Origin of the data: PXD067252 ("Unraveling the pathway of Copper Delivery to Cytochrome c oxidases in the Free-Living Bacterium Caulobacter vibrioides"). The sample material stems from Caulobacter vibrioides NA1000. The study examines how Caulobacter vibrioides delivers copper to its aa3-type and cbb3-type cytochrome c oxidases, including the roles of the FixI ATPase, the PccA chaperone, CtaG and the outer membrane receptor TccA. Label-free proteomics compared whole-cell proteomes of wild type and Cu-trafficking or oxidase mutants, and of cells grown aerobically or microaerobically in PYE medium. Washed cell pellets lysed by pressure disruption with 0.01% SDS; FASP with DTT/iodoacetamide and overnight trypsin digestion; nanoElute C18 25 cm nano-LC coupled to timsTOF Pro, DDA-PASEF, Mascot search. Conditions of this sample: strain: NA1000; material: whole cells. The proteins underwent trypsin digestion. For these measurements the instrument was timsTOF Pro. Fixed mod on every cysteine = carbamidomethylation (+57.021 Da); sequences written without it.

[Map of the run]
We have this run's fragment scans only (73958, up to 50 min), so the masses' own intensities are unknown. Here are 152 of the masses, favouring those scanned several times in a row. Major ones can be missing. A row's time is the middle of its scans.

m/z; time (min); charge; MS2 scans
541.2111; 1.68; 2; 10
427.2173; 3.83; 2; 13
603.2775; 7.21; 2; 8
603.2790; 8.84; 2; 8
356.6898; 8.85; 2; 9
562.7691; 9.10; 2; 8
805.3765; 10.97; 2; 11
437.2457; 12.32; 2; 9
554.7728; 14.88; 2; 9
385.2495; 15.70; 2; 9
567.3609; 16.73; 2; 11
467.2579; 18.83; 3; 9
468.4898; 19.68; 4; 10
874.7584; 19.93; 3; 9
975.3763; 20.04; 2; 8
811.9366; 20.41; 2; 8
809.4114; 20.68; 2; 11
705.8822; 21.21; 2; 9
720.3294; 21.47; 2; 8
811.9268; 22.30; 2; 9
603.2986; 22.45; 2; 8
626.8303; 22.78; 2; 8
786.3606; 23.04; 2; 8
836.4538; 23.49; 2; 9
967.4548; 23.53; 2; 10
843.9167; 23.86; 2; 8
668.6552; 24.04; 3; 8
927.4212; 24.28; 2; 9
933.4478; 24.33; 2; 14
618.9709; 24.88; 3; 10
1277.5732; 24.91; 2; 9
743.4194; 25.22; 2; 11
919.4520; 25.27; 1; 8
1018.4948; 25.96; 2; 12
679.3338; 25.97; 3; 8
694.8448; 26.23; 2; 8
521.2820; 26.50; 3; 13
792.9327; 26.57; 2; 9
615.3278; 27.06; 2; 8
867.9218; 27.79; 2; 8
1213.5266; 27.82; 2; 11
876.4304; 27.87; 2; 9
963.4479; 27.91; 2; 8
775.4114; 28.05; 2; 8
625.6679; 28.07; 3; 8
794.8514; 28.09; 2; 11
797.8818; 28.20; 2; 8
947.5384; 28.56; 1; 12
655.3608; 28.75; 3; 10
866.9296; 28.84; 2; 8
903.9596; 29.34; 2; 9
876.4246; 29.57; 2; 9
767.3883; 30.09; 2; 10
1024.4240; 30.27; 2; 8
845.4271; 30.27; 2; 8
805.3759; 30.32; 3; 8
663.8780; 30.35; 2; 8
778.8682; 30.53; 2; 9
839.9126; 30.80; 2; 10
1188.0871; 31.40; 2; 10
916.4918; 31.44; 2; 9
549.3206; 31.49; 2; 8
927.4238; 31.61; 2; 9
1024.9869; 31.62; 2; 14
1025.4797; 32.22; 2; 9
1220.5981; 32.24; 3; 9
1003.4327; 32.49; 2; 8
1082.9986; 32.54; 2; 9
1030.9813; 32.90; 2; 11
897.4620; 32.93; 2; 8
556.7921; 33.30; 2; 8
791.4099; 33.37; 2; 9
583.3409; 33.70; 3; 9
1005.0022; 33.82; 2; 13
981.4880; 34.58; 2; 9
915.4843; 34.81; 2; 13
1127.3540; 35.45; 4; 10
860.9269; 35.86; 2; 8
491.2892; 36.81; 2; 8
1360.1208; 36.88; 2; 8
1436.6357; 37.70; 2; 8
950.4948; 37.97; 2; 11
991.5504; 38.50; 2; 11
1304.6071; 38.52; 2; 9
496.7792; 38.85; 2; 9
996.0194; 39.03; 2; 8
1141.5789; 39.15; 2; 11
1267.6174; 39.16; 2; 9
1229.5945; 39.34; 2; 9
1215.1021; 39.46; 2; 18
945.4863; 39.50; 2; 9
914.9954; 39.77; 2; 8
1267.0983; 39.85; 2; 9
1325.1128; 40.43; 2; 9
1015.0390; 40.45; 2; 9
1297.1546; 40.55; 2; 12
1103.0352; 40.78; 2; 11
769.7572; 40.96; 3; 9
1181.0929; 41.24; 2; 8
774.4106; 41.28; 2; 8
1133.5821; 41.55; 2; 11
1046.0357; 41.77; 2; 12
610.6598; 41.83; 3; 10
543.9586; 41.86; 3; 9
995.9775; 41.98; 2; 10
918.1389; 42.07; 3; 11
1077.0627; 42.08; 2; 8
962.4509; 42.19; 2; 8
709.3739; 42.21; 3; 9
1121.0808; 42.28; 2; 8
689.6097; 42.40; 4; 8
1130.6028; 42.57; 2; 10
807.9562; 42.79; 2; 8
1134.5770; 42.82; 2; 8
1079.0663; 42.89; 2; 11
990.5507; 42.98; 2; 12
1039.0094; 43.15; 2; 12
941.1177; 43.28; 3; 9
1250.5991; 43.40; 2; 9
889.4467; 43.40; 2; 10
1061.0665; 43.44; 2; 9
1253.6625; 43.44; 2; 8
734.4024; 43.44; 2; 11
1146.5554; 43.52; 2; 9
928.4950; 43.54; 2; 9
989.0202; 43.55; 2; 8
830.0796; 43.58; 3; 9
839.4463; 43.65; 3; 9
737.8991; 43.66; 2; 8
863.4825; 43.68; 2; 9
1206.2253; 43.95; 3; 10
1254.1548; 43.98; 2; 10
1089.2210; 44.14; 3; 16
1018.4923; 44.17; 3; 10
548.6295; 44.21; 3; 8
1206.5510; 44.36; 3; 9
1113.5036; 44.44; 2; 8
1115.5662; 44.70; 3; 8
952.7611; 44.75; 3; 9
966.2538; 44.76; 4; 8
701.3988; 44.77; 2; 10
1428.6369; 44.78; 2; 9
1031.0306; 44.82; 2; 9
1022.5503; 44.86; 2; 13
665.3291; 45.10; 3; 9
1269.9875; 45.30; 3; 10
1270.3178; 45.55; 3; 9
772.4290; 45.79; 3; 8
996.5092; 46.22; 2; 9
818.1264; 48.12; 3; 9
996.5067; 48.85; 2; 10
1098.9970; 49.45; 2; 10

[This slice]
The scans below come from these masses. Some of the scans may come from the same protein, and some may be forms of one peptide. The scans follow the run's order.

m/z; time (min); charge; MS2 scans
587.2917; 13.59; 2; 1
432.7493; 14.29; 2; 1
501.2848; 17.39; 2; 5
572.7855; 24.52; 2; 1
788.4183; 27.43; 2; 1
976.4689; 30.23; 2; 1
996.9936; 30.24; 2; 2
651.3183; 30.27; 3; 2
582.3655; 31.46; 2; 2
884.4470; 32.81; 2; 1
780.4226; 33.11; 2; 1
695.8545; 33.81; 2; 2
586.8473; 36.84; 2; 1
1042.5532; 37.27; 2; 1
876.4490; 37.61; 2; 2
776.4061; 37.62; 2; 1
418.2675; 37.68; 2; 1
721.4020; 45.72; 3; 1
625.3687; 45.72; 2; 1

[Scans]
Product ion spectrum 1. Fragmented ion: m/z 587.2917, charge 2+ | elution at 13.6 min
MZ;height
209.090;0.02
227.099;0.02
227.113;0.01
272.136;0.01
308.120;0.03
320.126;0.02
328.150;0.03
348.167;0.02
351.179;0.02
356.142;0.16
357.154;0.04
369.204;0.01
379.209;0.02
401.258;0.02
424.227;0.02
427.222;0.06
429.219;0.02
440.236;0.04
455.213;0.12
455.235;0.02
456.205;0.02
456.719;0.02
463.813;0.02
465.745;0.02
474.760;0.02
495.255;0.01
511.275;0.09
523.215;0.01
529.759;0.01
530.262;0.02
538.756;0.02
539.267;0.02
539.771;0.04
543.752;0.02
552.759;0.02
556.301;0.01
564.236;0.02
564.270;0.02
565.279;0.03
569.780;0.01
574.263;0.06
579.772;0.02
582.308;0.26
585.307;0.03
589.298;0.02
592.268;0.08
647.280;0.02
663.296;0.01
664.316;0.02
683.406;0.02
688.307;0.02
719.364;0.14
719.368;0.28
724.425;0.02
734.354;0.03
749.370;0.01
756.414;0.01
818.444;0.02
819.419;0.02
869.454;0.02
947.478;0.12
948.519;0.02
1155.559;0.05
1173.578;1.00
Annotated peaks: 1173.58 is prec, 719.37 is y7, 582.31 is y6, 356.14 is b3, 455.21 is b4, 947.48 is y9, 511.28 is y5, 592.27 is b5, 574.26 is b5-H2O, 440.24 is y4, 565.28 is y6-NH3, 328.15 is a3, 734.35 is b7, 818.44 is y8, 209.09 is b2-H2O, 538.76 is y10^2+, 227.10 is b2, 379.21 is int VHAA, 351.18 is int HAAA, 530.26 is y10-NH3^2+, 369.20 is y3, 529.76 is y10-H2O^2+
First choice: PEEVHAAAHGR (very strong, 99%)
From: tRNA (cytidine(34)-2'-O)-methyltransferase (trmL, A0A0H3C4U6)

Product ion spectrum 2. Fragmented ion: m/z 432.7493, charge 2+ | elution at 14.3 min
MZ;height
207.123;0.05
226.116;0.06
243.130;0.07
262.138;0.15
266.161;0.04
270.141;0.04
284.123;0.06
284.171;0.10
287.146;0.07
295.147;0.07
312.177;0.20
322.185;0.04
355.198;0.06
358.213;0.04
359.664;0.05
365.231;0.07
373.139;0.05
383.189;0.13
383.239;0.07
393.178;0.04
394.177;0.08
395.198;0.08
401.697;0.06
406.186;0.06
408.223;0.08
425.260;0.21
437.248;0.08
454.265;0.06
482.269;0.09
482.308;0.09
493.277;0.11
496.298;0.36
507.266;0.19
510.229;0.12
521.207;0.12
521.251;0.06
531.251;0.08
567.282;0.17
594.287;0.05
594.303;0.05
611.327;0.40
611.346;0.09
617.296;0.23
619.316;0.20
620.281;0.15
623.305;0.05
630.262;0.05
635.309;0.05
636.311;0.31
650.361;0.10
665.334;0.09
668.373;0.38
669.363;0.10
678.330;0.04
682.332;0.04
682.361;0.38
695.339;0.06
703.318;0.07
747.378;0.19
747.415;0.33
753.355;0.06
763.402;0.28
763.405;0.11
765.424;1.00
Annotated peaks: 765.42 is y7, 668.37 is y6, 747.42 is y7-H2O, 619.32 is int PGEVVH, 383.19 is b4, 284.17 is y2, 650.36 is y6-H2O, 611.35 is y5, 482.31 is y4, 383.24 is y3, 365.23 is y3-H2O, 284.12 is int PGE, 355.20 is a4, 266.16 is y2-H2O
First choice: VPGEVVHK (very strong, 99%)
From: ADP-heptose--LPS heptosyltransferase (CCNA_00390, A0A0H3C4G4)

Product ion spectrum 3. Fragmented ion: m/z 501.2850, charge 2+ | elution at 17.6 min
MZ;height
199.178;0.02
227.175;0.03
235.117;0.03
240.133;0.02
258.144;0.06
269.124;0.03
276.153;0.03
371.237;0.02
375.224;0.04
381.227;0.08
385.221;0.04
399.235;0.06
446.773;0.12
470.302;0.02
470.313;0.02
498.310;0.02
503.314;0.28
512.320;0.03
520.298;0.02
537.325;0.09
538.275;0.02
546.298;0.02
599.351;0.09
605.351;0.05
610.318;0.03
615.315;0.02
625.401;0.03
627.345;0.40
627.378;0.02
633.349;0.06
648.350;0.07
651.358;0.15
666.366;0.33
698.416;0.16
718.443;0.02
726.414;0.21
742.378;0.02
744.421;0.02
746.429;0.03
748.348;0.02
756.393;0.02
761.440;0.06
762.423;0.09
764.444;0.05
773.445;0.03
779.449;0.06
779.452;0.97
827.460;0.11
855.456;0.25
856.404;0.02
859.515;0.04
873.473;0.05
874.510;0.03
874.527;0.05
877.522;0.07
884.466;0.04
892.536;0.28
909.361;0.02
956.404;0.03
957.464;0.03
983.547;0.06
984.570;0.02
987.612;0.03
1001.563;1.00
Annotated peaks: 1001.56 is prec, 627.35 is b5, 855.46 is b7, 726.41 is b6, 698.42 is a6, 827.46 is a7, 599.35 is a5, 258.14 is y2-H2O, 375.22 is y3, 385.22 is b3, 773.45 is y6, 610.32 is b5-NH3, 276.15 is y2, 498.31 is b4
First choice: VERLEVEK (very strong, 99%)
From: UPF0335 protein CCNA_03428 (CCNA_03428, B8H4R9)

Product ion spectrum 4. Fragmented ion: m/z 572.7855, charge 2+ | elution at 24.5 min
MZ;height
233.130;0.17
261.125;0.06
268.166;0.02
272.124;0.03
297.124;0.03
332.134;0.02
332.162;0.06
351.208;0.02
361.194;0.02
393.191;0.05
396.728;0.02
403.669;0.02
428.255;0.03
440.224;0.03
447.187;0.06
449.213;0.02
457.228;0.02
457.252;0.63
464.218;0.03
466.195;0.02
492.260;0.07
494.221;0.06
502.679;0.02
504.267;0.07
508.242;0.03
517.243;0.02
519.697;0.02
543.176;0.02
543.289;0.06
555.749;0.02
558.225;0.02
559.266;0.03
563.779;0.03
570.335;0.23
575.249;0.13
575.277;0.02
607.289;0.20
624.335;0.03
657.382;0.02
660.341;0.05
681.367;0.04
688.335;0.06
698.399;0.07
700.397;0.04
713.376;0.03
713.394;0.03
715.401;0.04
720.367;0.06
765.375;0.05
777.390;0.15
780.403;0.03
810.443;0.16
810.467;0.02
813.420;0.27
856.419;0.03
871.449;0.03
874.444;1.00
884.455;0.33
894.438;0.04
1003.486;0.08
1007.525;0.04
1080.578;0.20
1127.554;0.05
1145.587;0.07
Annotated peaks: 457.25 is y4, 884.46 is y8, 813.42 is y7, 570.34 is y5, 233.13 is a2, 575.25 is b5, 698.40 is y6, 261.13 is b2, 332.16 is b3, 447.19 is b4, 688.34 is b6, 660.34 is a6, 681.37 is y6-NH3, 440.22 is y4-NH3, 624.34 is b6-CH4SO, 563.78 is prec-H2O^2+, 268.17 is b3-CH4SO, 558.23 is b5-NH3
First choice: M(ox)LADQIPNAR (strong, 90%)
From: ADP-heptose--LPS heptosyltransferase (CCNA_00390, A0A0H3C4G4)
Another precursor seems to contribute: AAEPGLDVM(ox)AR, 2+, precursor 573.29. Ions: 272.12 is b3, 393.19 is y3, 492.26 is y4, 607.29 is y5, 720.37 is y6, 777.39 is y7, 874.44 is y8, 1003.49 is y9

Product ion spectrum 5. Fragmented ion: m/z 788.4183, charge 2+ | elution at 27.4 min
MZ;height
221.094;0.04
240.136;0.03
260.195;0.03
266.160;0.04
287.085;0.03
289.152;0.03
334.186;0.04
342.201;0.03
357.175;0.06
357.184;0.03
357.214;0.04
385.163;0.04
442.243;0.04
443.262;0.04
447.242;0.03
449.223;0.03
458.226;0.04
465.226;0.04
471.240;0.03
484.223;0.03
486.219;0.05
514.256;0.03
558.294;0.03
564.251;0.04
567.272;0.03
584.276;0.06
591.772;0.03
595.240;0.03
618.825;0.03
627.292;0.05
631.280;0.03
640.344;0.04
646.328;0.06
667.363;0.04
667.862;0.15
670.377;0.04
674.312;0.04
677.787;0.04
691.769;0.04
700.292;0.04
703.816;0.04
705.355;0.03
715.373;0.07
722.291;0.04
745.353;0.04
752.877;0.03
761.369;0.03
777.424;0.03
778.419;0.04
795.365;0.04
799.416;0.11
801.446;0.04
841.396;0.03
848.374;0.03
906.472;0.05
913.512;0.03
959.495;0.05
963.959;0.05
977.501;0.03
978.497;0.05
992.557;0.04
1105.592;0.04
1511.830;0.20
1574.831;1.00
Annotated peaks: 799.42 is b7, 715.37 is b12^2+, 646.33 is y5-H2O, 906.47 is y7, 959.50 is y8-H2O, 1105.59 is y9, 670.38 is b6, 667.36 is y11^2+, 471.24 is b4, 342.20 is b3, 260.20 is y2, 977.50 is y8, 777.42 is y6
First choice: LEVEKAEIM(ox)EQIK (very strong, 99%)
From: UPF0335 protein CCNA_03428 (CCNA_03428, B8H4R9)

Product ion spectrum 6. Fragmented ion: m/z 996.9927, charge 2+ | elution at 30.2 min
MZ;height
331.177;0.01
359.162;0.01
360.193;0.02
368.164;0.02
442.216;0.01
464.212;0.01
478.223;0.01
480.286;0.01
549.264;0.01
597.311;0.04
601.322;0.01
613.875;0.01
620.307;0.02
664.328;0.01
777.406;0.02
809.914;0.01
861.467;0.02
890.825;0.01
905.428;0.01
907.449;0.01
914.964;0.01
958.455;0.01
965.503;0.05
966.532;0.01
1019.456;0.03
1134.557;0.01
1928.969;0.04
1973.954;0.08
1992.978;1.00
Annotated peaks: 1992.98 is prec, 597.31 is y7-CH4SO, 1019.46 is y10, 360.19 is y4, 620.31 is b6, 914.96 is y18-NH3^2+, 549.26 is b5, 478.22 is b4
First choice: FTQTAAQLLDKDGPM(ox)AGGR (strong, 90%)
From: ADP-heptose--LPS heptosyltransferase (CCNA_00390, A0A0H3C4G4)

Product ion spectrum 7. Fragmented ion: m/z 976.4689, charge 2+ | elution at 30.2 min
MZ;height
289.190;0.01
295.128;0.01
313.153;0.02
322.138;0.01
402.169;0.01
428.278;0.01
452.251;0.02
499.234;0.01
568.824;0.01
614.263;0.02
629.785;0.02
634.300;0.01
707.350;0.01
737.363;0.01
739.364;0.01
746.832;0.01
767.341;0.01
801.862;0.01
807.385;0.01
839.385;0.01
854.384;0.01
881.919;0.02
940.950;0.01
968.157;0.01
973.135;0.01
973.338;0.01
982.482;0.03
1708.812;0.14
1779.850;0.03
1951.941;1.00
Annotated peaks: 1951.94 is prec, 1708.81 is y15, 1779.85 is y16, 982.48 is y9, 452.25 is y4, 881.92 is y16-NH3^2+, 739.36 is y7, 940.95 is y17^2+, 854.38 is y8, 289.19 is y3
First choice: ATAPNTWDLKDSEAYAAK (strong, 90%)
From: Lipoprotein (CCNA_01445, A0A0H3C6J5)

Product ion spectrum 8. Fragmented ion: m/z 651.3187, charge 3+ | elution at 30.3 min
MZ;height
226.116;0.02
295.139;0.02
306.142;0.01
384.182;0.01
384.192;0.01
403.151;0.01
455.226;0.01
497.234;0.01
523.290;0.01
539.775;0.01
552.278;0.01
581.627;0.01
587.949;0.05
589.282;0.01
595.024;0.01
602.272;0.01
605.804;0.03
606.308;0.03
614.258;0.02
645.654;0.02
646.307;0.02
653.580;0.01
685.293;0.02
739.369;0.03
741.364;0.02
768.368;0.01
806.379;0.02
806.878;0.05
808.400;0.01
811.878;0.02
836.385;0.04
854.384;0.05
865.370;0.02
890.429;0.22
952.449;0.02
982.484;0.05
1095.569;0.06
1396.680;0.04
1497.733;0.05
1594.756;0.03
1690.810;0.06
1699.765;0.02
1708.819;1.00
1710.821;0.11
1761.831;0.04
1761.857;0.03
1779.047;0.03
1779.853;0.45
The same neutral mass as scan 7, in a different charge state and at about the same time. Shared peaks include that scan's y7, y8, y9, y15 and y16.
Annotated peaks: 1708.82 is y15, 1779.85 is y16, 890.43 is y16^2+, 1690.81 is y15-H2O, 1095.57 is y10, 854.38 is y8, 1497.73 is y13, 982.48 is y9, 1396.68 is y12, 836.39 is y8-H2O, 1594.76 is y14-NH3, 739.37 is y7, 1761.86 is y16-H2O, 606.31 is y11^2+ iso1, 605.80 is y11^2+, 614.26 is int PNTWD, 645.65 is prec-NH3^3+, 226.12 is b3-H2O, 806.38 is y14^2+, 952.45 is b9-H2O, 455.23 is b5, 539.78 is y10-NH3^2+, 523.29 is y5
First choice: ATAPNTWDLKDSEAYAAK (very strong, 99%)
From: Lipoprotein (CCNA_01445, A0A0H3C6J5)

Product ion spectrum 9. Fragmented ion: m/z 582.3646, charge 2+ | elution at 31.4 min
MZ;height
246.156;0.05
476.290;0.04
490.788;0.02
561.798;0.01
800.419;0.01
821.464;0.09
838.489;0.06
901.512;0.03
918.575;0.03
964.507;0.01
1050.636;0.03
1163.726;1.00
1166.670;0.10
Annotated peaks: 1163.73 is prec, 821.46 is y7-NH3, 838.49 is y7, 246.16 is y2, 476.29 is y8^2+, 918.58 is b8, 1050.64 is y9
First choice: IVIPIRPEAR (strong, 90%)
From: tRNA (cytidine(34)-2'-O)-methyltransferase (trmL, A0A0H3C4U6)

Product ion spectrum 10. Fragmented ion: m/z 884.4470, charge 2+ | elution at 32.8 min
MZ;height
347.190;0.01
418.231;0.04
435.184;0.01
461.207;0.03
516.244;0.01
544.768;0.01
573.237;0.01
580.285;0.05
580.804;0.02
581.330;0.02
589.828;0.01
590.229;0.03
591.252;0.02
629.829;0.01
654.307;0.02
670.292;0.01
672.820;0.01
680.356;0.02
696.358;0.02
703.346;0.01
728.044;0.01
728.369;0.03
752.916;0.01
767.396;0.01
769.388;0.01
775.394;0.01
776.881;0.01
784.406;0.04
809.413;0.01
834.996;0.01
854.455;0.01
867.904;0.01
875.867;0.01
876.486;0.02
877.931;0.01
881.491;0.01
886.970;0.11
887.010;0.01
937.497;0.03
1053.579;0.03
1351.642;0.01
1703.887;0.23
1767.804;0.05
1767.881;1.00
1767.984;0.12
Annotated peaks: 1767.88 is prec, 418.23 is y4, 784.41 is y13^2+, 937.50 is y8, 461.21 is b4, 654.31 is b6-CH4SO, 680.36 is y6, 347.19 is y3, 544.77 is b9^2+, 809.41 is y7, 767.40 is b7-CH4SO, 775.39 is y13-H2O^2+, 589.83 is y10^2+
First choice: AEIM(ox)EQIKEVYAEAK (strong, 90%)
From: UPF0335 protein CCNA_03428 (CCNA_03428, B8H4R9)

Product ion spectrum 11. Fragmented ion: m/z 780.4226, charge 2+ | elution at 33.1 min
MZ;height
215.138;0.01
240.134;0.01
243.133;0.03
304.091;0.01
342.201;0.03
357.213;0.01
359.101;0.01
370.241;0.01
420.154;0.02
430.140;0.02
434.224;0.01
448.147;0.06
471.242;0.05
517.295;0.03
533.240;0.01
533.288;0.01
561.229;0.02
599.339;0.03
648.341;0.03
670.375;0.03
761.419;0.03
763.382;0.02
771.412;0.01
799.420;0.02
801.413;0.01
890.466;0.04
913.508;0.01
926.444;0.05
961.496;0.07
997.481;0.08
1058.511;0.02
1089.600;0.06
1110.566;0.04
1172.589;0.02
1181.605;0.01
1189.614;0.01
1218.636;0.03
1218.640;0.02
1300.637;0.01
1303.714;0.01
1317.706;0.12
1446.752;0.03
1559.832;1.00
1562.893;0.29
Compared with scan 5, the neutral mass is about 15.99 Da lighter. The peaks in common include scan 5's b3, b4, b6 and b7. Moved by the same mass: that scan's y6 to 761.42, y7 to 890.47, y8 to 961.50, y9 to 1089.60.
Annotated peaks: 1559.83 is prec, 1317.71 is y11, 961.50 is y8, 1089.60 is y9, 471.24 is b4, 890.47 is y7, 648.34 is y5, 1446.75 is y12, 761.42 is y6, 670.38 is b6, 342.20 is b3, 599.34 is b5, 243.13 is b2, 517.30 is y4, 799.42 is b7, 1218.64 is y10, 1172.59 is b10, 771.41 is prec-H2O^2+, 357.21 is int VEK, 215.14 is a2, 1300.64 is b11
First choice: LEVEKAEIMEQIK (very strong, 99%)
From: UPF0335 protein CCNA_03428 (CCNA_03428, B8H4R9)

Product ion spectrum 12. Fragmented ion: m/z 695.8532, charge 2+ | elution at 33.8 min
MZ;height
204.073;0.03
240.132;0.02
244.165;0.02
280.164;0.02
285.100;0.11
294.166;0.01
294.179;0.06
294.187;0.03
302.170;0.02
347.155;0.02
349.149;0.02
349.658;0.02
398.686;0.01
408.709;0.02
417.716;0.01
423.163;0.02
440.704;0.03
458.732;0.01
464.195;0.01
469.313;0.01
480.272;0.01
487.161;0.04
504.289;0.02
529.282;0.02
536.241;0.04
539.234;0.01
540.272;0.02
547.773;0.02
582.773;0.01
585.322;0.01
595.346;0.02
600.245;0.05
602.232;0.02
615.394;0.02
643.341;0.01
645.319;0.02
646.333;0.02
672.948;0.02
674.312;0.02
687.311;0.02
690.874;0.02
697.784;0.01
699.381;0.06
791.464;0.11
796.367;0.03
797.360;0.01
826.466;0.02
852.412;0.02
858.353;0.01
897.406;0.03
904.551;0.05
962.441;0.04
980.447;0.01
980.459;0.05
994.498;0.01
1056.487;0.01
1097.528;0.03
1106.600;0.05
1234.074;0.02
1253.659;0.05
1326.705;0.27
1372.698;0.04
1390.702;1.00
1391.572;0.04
Annotated peaks: 1390.70 is prec, 285.10 is b2, 791.46 is y7, 294.18 is y2, 1253.66 is y11, 1106.60 is y10, 904.55 is y8, 600.25 is b5, 487.16 is b4, 796.37 is b7, 1097.53 is b10, 897.41 is b8, 423.16 is b4-CH4SO, 595.35 is y5, 302.17 is int VTT, 349.15 is b6^2+, 540.27 is b10-H2O^2+, 980.45 is b9-H2O, 398.69 is b7^2+
First choice: HM(ox)SDLPVTTVFK (very strong, 99%)
From: ADP-heptose--LPS heptosyltransferase (CCNA_00390, A0A0H3C4G4)

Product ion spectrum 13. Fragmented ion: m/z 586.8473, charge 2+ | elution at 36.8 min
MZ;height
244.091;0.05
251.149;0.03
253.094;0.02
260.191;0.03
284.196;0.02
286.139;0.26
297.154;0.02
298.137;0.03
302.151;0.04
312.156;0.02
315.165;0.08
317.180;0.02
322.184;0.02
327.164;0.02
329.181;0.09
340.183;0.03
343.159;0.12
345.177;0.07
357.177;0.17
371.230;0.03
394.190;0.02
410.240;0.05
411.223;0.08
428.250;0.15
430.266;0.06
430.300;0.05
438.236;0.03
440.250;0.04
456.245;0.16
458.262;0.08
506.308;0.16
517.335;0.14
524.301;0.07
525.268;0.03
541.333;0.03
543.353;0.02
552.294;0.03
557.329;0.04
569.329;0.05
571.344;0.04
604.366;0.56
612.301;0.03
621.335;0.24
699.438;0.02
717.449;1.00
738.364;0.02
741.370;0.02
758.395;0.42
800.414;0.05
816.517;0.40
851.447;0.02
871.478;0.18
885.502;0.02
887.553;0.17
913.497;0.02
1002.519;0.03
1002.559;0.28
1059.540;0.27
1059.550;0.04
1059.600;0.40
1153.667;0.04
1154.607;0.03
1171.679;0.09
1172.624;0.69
Annotated peaks: 717.45 is y7, 604.37 is y6, 816.52 is y8, 1059.60 is y11, 286.14 is b3, 357.18 is b4, 887.55 is y9, 456.25 is b5, 428.25 is a5, 517.34 is y5, 343.16 is int GDAV, 329.18 is a4, 345.18 is int LSSG, 430.30 is y4, 569.33 is b6, 244.09 is int GDA, 800.41 is b9, 371.23 is int AVLS, 438.24 is b5-H2O, 541.33 is a6, 913.50 is b10, 284.20 is int AVL, 699.44 is y7-H2O, 885.50 is a10
First choice: IGDAVLSSGLIK (very strong, 99%)
From: ADP-heptose--LPS heptosyltransferase (CCNA_00390, A0A0H3C4G4)

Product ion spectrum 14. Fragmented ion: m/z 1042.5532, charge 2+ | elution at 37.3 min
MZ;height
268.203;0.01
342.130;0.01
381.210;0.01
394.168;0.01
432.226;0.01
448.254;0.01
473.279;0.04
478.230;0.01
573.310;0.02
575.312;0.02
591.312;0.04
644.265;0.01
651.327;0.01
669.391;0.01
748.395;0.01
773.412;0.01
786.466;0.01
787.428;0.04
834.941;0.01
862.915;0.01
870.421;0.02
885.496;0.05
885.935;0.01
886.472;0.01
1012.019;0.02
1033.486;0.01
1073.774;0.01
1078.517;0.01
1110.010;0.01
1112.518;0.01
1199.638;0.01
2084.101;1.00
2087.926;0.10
Annotated peaks: 2084.10 is prec, 885.50 is y8, 473.28 is y4, 591.31 is b5, 787.43 is b7, 573.31 is b5-H2O, 478.23 is b4, 834.94 is b16^2+, 1199.64 is b11
First choice: KFSDIPVVPTDVPTDGQIR (strong, 90%)
From: Lipoprotein (CCNA_01445, A0A0H3C6J5)

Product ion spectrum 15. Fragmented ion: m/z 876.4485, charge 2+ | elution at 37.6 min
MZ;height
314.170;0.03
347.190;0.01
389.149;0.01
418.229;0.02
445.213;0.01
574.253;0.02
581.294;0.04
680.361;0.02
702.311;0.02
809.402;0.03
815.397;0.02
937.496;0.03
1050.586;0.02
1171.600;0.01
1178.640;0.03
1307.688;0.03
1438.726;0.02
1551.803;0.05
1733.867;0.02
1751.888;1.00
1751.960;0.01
Against scan 10, this peptide measures about 16.00 Da lighter. Recurring here: scan 10's y3, y4, y6, y7 and y8. Shifted by that mass: that scan's b4 to 445.21.
Annotated peaks: 1751.89 is prec, 1551.80 is y13, 581.29 is y5, 809.40 is y7, 1178.64 is y10, 1307.69 is y11, 937.50 is y8, 314.17 is b3, 1438.73 is y12, 702.31 is b6, 418.23 is y4, 815.40 is b7, 574.25 is b5, 1050.59 is y9, 680.36 is y6, 1171.60 is b10, 445.21 is b4, 389.15 is int MEQ, 347.19 is y3
First choice: AEIMEQIKEVYAEAK (very strong, 99%)
From: UPF0335 protein CCNA_03428 (CCNA_03428, B8H4R9)

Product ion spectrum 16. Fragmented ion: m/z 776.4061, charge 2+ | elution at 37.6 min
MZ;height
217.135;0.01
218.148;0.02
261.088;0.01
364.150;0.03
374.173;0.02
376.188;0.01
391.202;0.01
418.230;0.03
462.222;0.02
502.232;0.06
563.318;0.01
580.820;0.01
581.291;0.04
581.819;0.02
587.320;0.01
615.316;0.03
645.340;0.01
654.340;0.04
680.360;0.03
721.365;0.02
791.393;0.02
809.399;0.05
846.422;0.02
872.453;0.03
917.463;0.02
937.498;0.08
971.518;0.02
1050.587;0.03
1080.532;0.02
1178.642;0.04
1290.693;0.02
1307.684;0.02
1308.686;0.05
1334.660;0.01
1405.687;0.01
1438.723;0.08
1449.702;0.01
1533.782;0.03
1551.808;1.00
Against scan 15, this peptide measures about 200.08 Da lighter. Recurring here: scan 15's y5, y6, y7, y8, y9, y10, y11 and y12. Moved by the same mass: that scan's b5 to 374.17 (b3 here), b6 to 502.23 (b4 here), b7 to 615.32 (b5 here), b10 to 971.52 (b8 here).
Annotated peaks: 1551.81 is prec, 937.50 is y8, 1438.72 is y12, 502.23 is b4, 809.40 is y7, 581.29 is y5, 1178.64 is y10, 654.34 is y11^2+, 1050.59 is y9, 418.23 is y4, 615.32 is b5, 872.45 is b7, 364.15 is int YAE, 680.36 is y6, 374.17 is b3, 791.39 is y7-H2O, 1307.68 is y11, 218.15 is y2, 971.52 is b8, 587.32 is a5, 645.34 is y11-H2O^2+, 217.14 is a2, 1405.69 is b12, 1334.66 is b11, 580.82 is y10-H2O^2+
First choice: IMEQIKEVYAEAK (very strong, 99%)
From: UPF0335 protein CCNA_03428 (CCNA_03428, B8H4R9)

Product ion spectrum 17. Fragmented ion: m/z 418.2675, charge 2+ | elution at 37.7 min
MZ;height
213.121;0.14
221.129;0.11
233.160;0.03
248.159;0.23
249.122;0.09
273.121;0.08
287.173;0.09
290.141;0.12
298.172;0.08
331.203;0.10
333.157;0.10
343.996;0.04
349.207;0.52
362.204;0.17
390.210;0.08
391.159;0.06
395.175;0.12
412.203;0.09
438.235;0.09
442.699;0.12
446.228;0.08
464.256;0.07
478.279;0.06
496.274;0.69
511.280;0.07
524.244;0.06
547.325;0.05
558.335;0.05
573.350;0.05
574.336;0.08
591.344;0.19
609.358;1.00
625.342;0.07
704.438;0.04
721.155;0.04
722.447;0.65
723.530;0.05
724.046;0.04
Annotated peaks: 609.36 is y5, 496.27 is y4, 722.45 is y6, 349.21 is y3, 248.16 is y2, 591.34 is y5-H2O, 362.20 is int LFT, 221.13 is int FT-CO, 249.12 is int FT, 704.44 is y6-H2O
First choice: LLLFTTK (very strong, 99%)
From: tRNA (cytidine(34)-2'-O)-methyltransferase (trmL, A0A0H3C4U6)

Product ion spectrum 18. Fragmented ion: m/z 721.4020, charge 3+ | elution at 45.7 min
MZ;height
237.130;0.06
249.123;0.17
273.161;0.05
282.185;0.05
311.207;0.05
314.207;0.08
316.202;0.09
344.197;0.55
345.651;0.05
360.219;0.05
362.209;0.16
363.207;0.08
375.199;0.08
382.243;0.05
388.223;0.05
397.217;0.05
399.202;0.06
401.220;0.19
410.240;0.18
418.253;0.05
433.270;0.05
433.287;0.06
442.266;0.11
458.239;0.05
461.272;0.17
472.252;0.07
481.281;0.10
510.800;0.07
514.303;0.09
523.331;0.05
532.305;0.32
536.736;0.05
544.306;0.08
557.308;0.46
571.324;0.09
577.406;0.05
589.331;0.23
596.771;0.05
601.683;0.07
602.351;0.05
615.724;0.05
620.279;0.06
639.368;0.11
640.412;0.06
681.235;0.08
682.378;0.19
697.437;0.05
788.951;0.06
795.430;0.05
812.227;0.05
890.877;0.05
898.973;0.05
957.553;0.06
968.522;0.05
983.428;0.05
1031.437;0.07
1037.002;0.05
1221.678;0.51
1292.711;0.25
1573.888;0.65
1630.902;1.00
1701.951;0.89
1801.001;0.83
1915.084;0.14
Annotated peaks: 1630.90 is y16, 1701.95 is y17, 1801.00 is y18, 1573.89 is y15, 344.20 is b3-H2O, 1221.68 is y11, 557.31 is y5, 532.31 is b5, 1292.71 is y12, 589.33 is b6, 682.38 is y13^2+, 249.12 is b2, 461.27 is b4, 362.21 is b3, 514.30 is b5-H2O, 571.32 is b6-H2O, 314.21 is int TIV, 957.55 is y19^2+, 397.22 is y7^2+
First choice: FTIVAGPLAAPLFAHVPGLDR (strong, 90%)
From: ADP-heptose--LPS heptosyltransferase (CCNA_00390, A0A0H3C4G4)

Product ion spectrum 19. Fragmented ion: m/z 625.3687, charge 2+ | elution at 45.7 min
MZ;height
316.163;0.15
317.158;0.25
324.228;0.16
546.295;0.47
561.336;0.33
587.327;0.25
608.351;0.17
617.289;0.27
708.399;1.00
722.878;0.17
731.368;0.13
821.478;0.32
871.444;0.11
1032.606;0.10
Annotated peaks: 708.40 is y6, 561.34 is y5, 821.48 is y7, 324.23 is int PIL, 316.16 is b3
First choice: AFPILFITATR (strong, 90%)
From: ADP-heptose--LPS heptosyltransferase (CCNA_00390, A0A0H3C4G4)

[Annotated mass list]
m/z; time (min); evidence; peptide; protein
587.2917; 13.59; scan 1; PEEVHAAAHGR; trmL
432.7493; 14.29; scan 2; VPGEVVHK; ADP-heptose--LPS heptosyltransferase (A0A0H3C4G4)
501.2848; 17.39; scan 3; VERLEVEK; CCNA_03428
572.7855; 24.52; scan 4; M(ox)LADQIPNAR; ADP-heptose--LPS heptosyltransferase (A0A0H3C4G4)
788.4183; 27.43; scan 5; LEVEKAEIM(ox)EQIK; CCNA_03428
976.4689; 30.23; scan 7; ATAPNTWDLKDSEAYAAK; Lipoprotein (A0A0H3C6J5)
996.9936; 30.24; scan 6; FTQTAAQLLDKDGPM(ox)AGGR; ADP-heptose--LPS heptosyltransferase (A0A0H3C4G4)
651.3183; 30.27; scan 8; ATAPNTWDLKDSEAYAAK; Lipoprotein (A0A0H3C6J5)
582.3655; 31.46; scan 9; IVIPIRPEAR; trmL
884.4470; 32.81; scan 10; AEIM(ox)EQIKEVYAEAK; CCNA_03428
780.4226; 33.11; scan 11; LEVEKAEIMEQIK; CCNA_03428
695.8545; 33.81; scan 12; HM(ox)SDLPVTTVFK; ADP-heptose--LPS heptosyltransferase (A0A0H3C4G4)
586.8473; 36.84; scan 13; IGDAVLSSGLIK; ADP-heptose--LPS heptosyltransferase (A0A0H3C4G4)
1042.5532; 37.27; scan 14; KFSDIPVVPTDVPTDGQIR; Lipoprotein (A0A0H3C6J5)
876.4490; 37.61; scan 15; AEIMEQIKEVYAEAK; CCNA_03428
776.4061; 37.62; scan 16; IMEQIKEVYAEAK; CCNA_03428
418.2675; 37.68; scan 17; LLLFTTK; trmL
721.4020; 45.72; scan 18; FTIVAGPLAAPLFAHVPGLDR; ADP-heptose--LPS heptosyltransferase (A0A0H3C4G4)
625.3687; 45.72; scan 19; AFPILFITATR; ADP-heptose--LPS heptosyltransferase (A0A0H3C4G4)

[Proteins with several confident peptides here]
- Scans 1, 9 and 17: 3 peptides of tRNA (cytidine(34)-2'-O)-methyltransferase (trmL, A0A0H3C4U6). These scans cover residues 76-82 and 108-128 of its 154 residues.
- Scans 2, 4, 6, 12, 13, 18 and 19: 7 peptides of ADP-heptose--LPS heptosyltransferase (CCNA_00390, A0A0H3C4G4). These scans cover residues 5-58, 109-116, 179-197 and 306-317 of its 404 residues.
- Scans 3, 5, 10, 11, 15 and 16: 4 peptides of UPF0335 protein CCNA_03428 (CCNA_03428, B8H4R9). These scans cover residues 27-49 of its 89 residues.
- Scans 7, 8 and 14: 2 peptides of Lipoprotein (CCNA_01445, A0A0H3C6J5). These scans cover residues 55-73 and 89-106 of its 146 residues.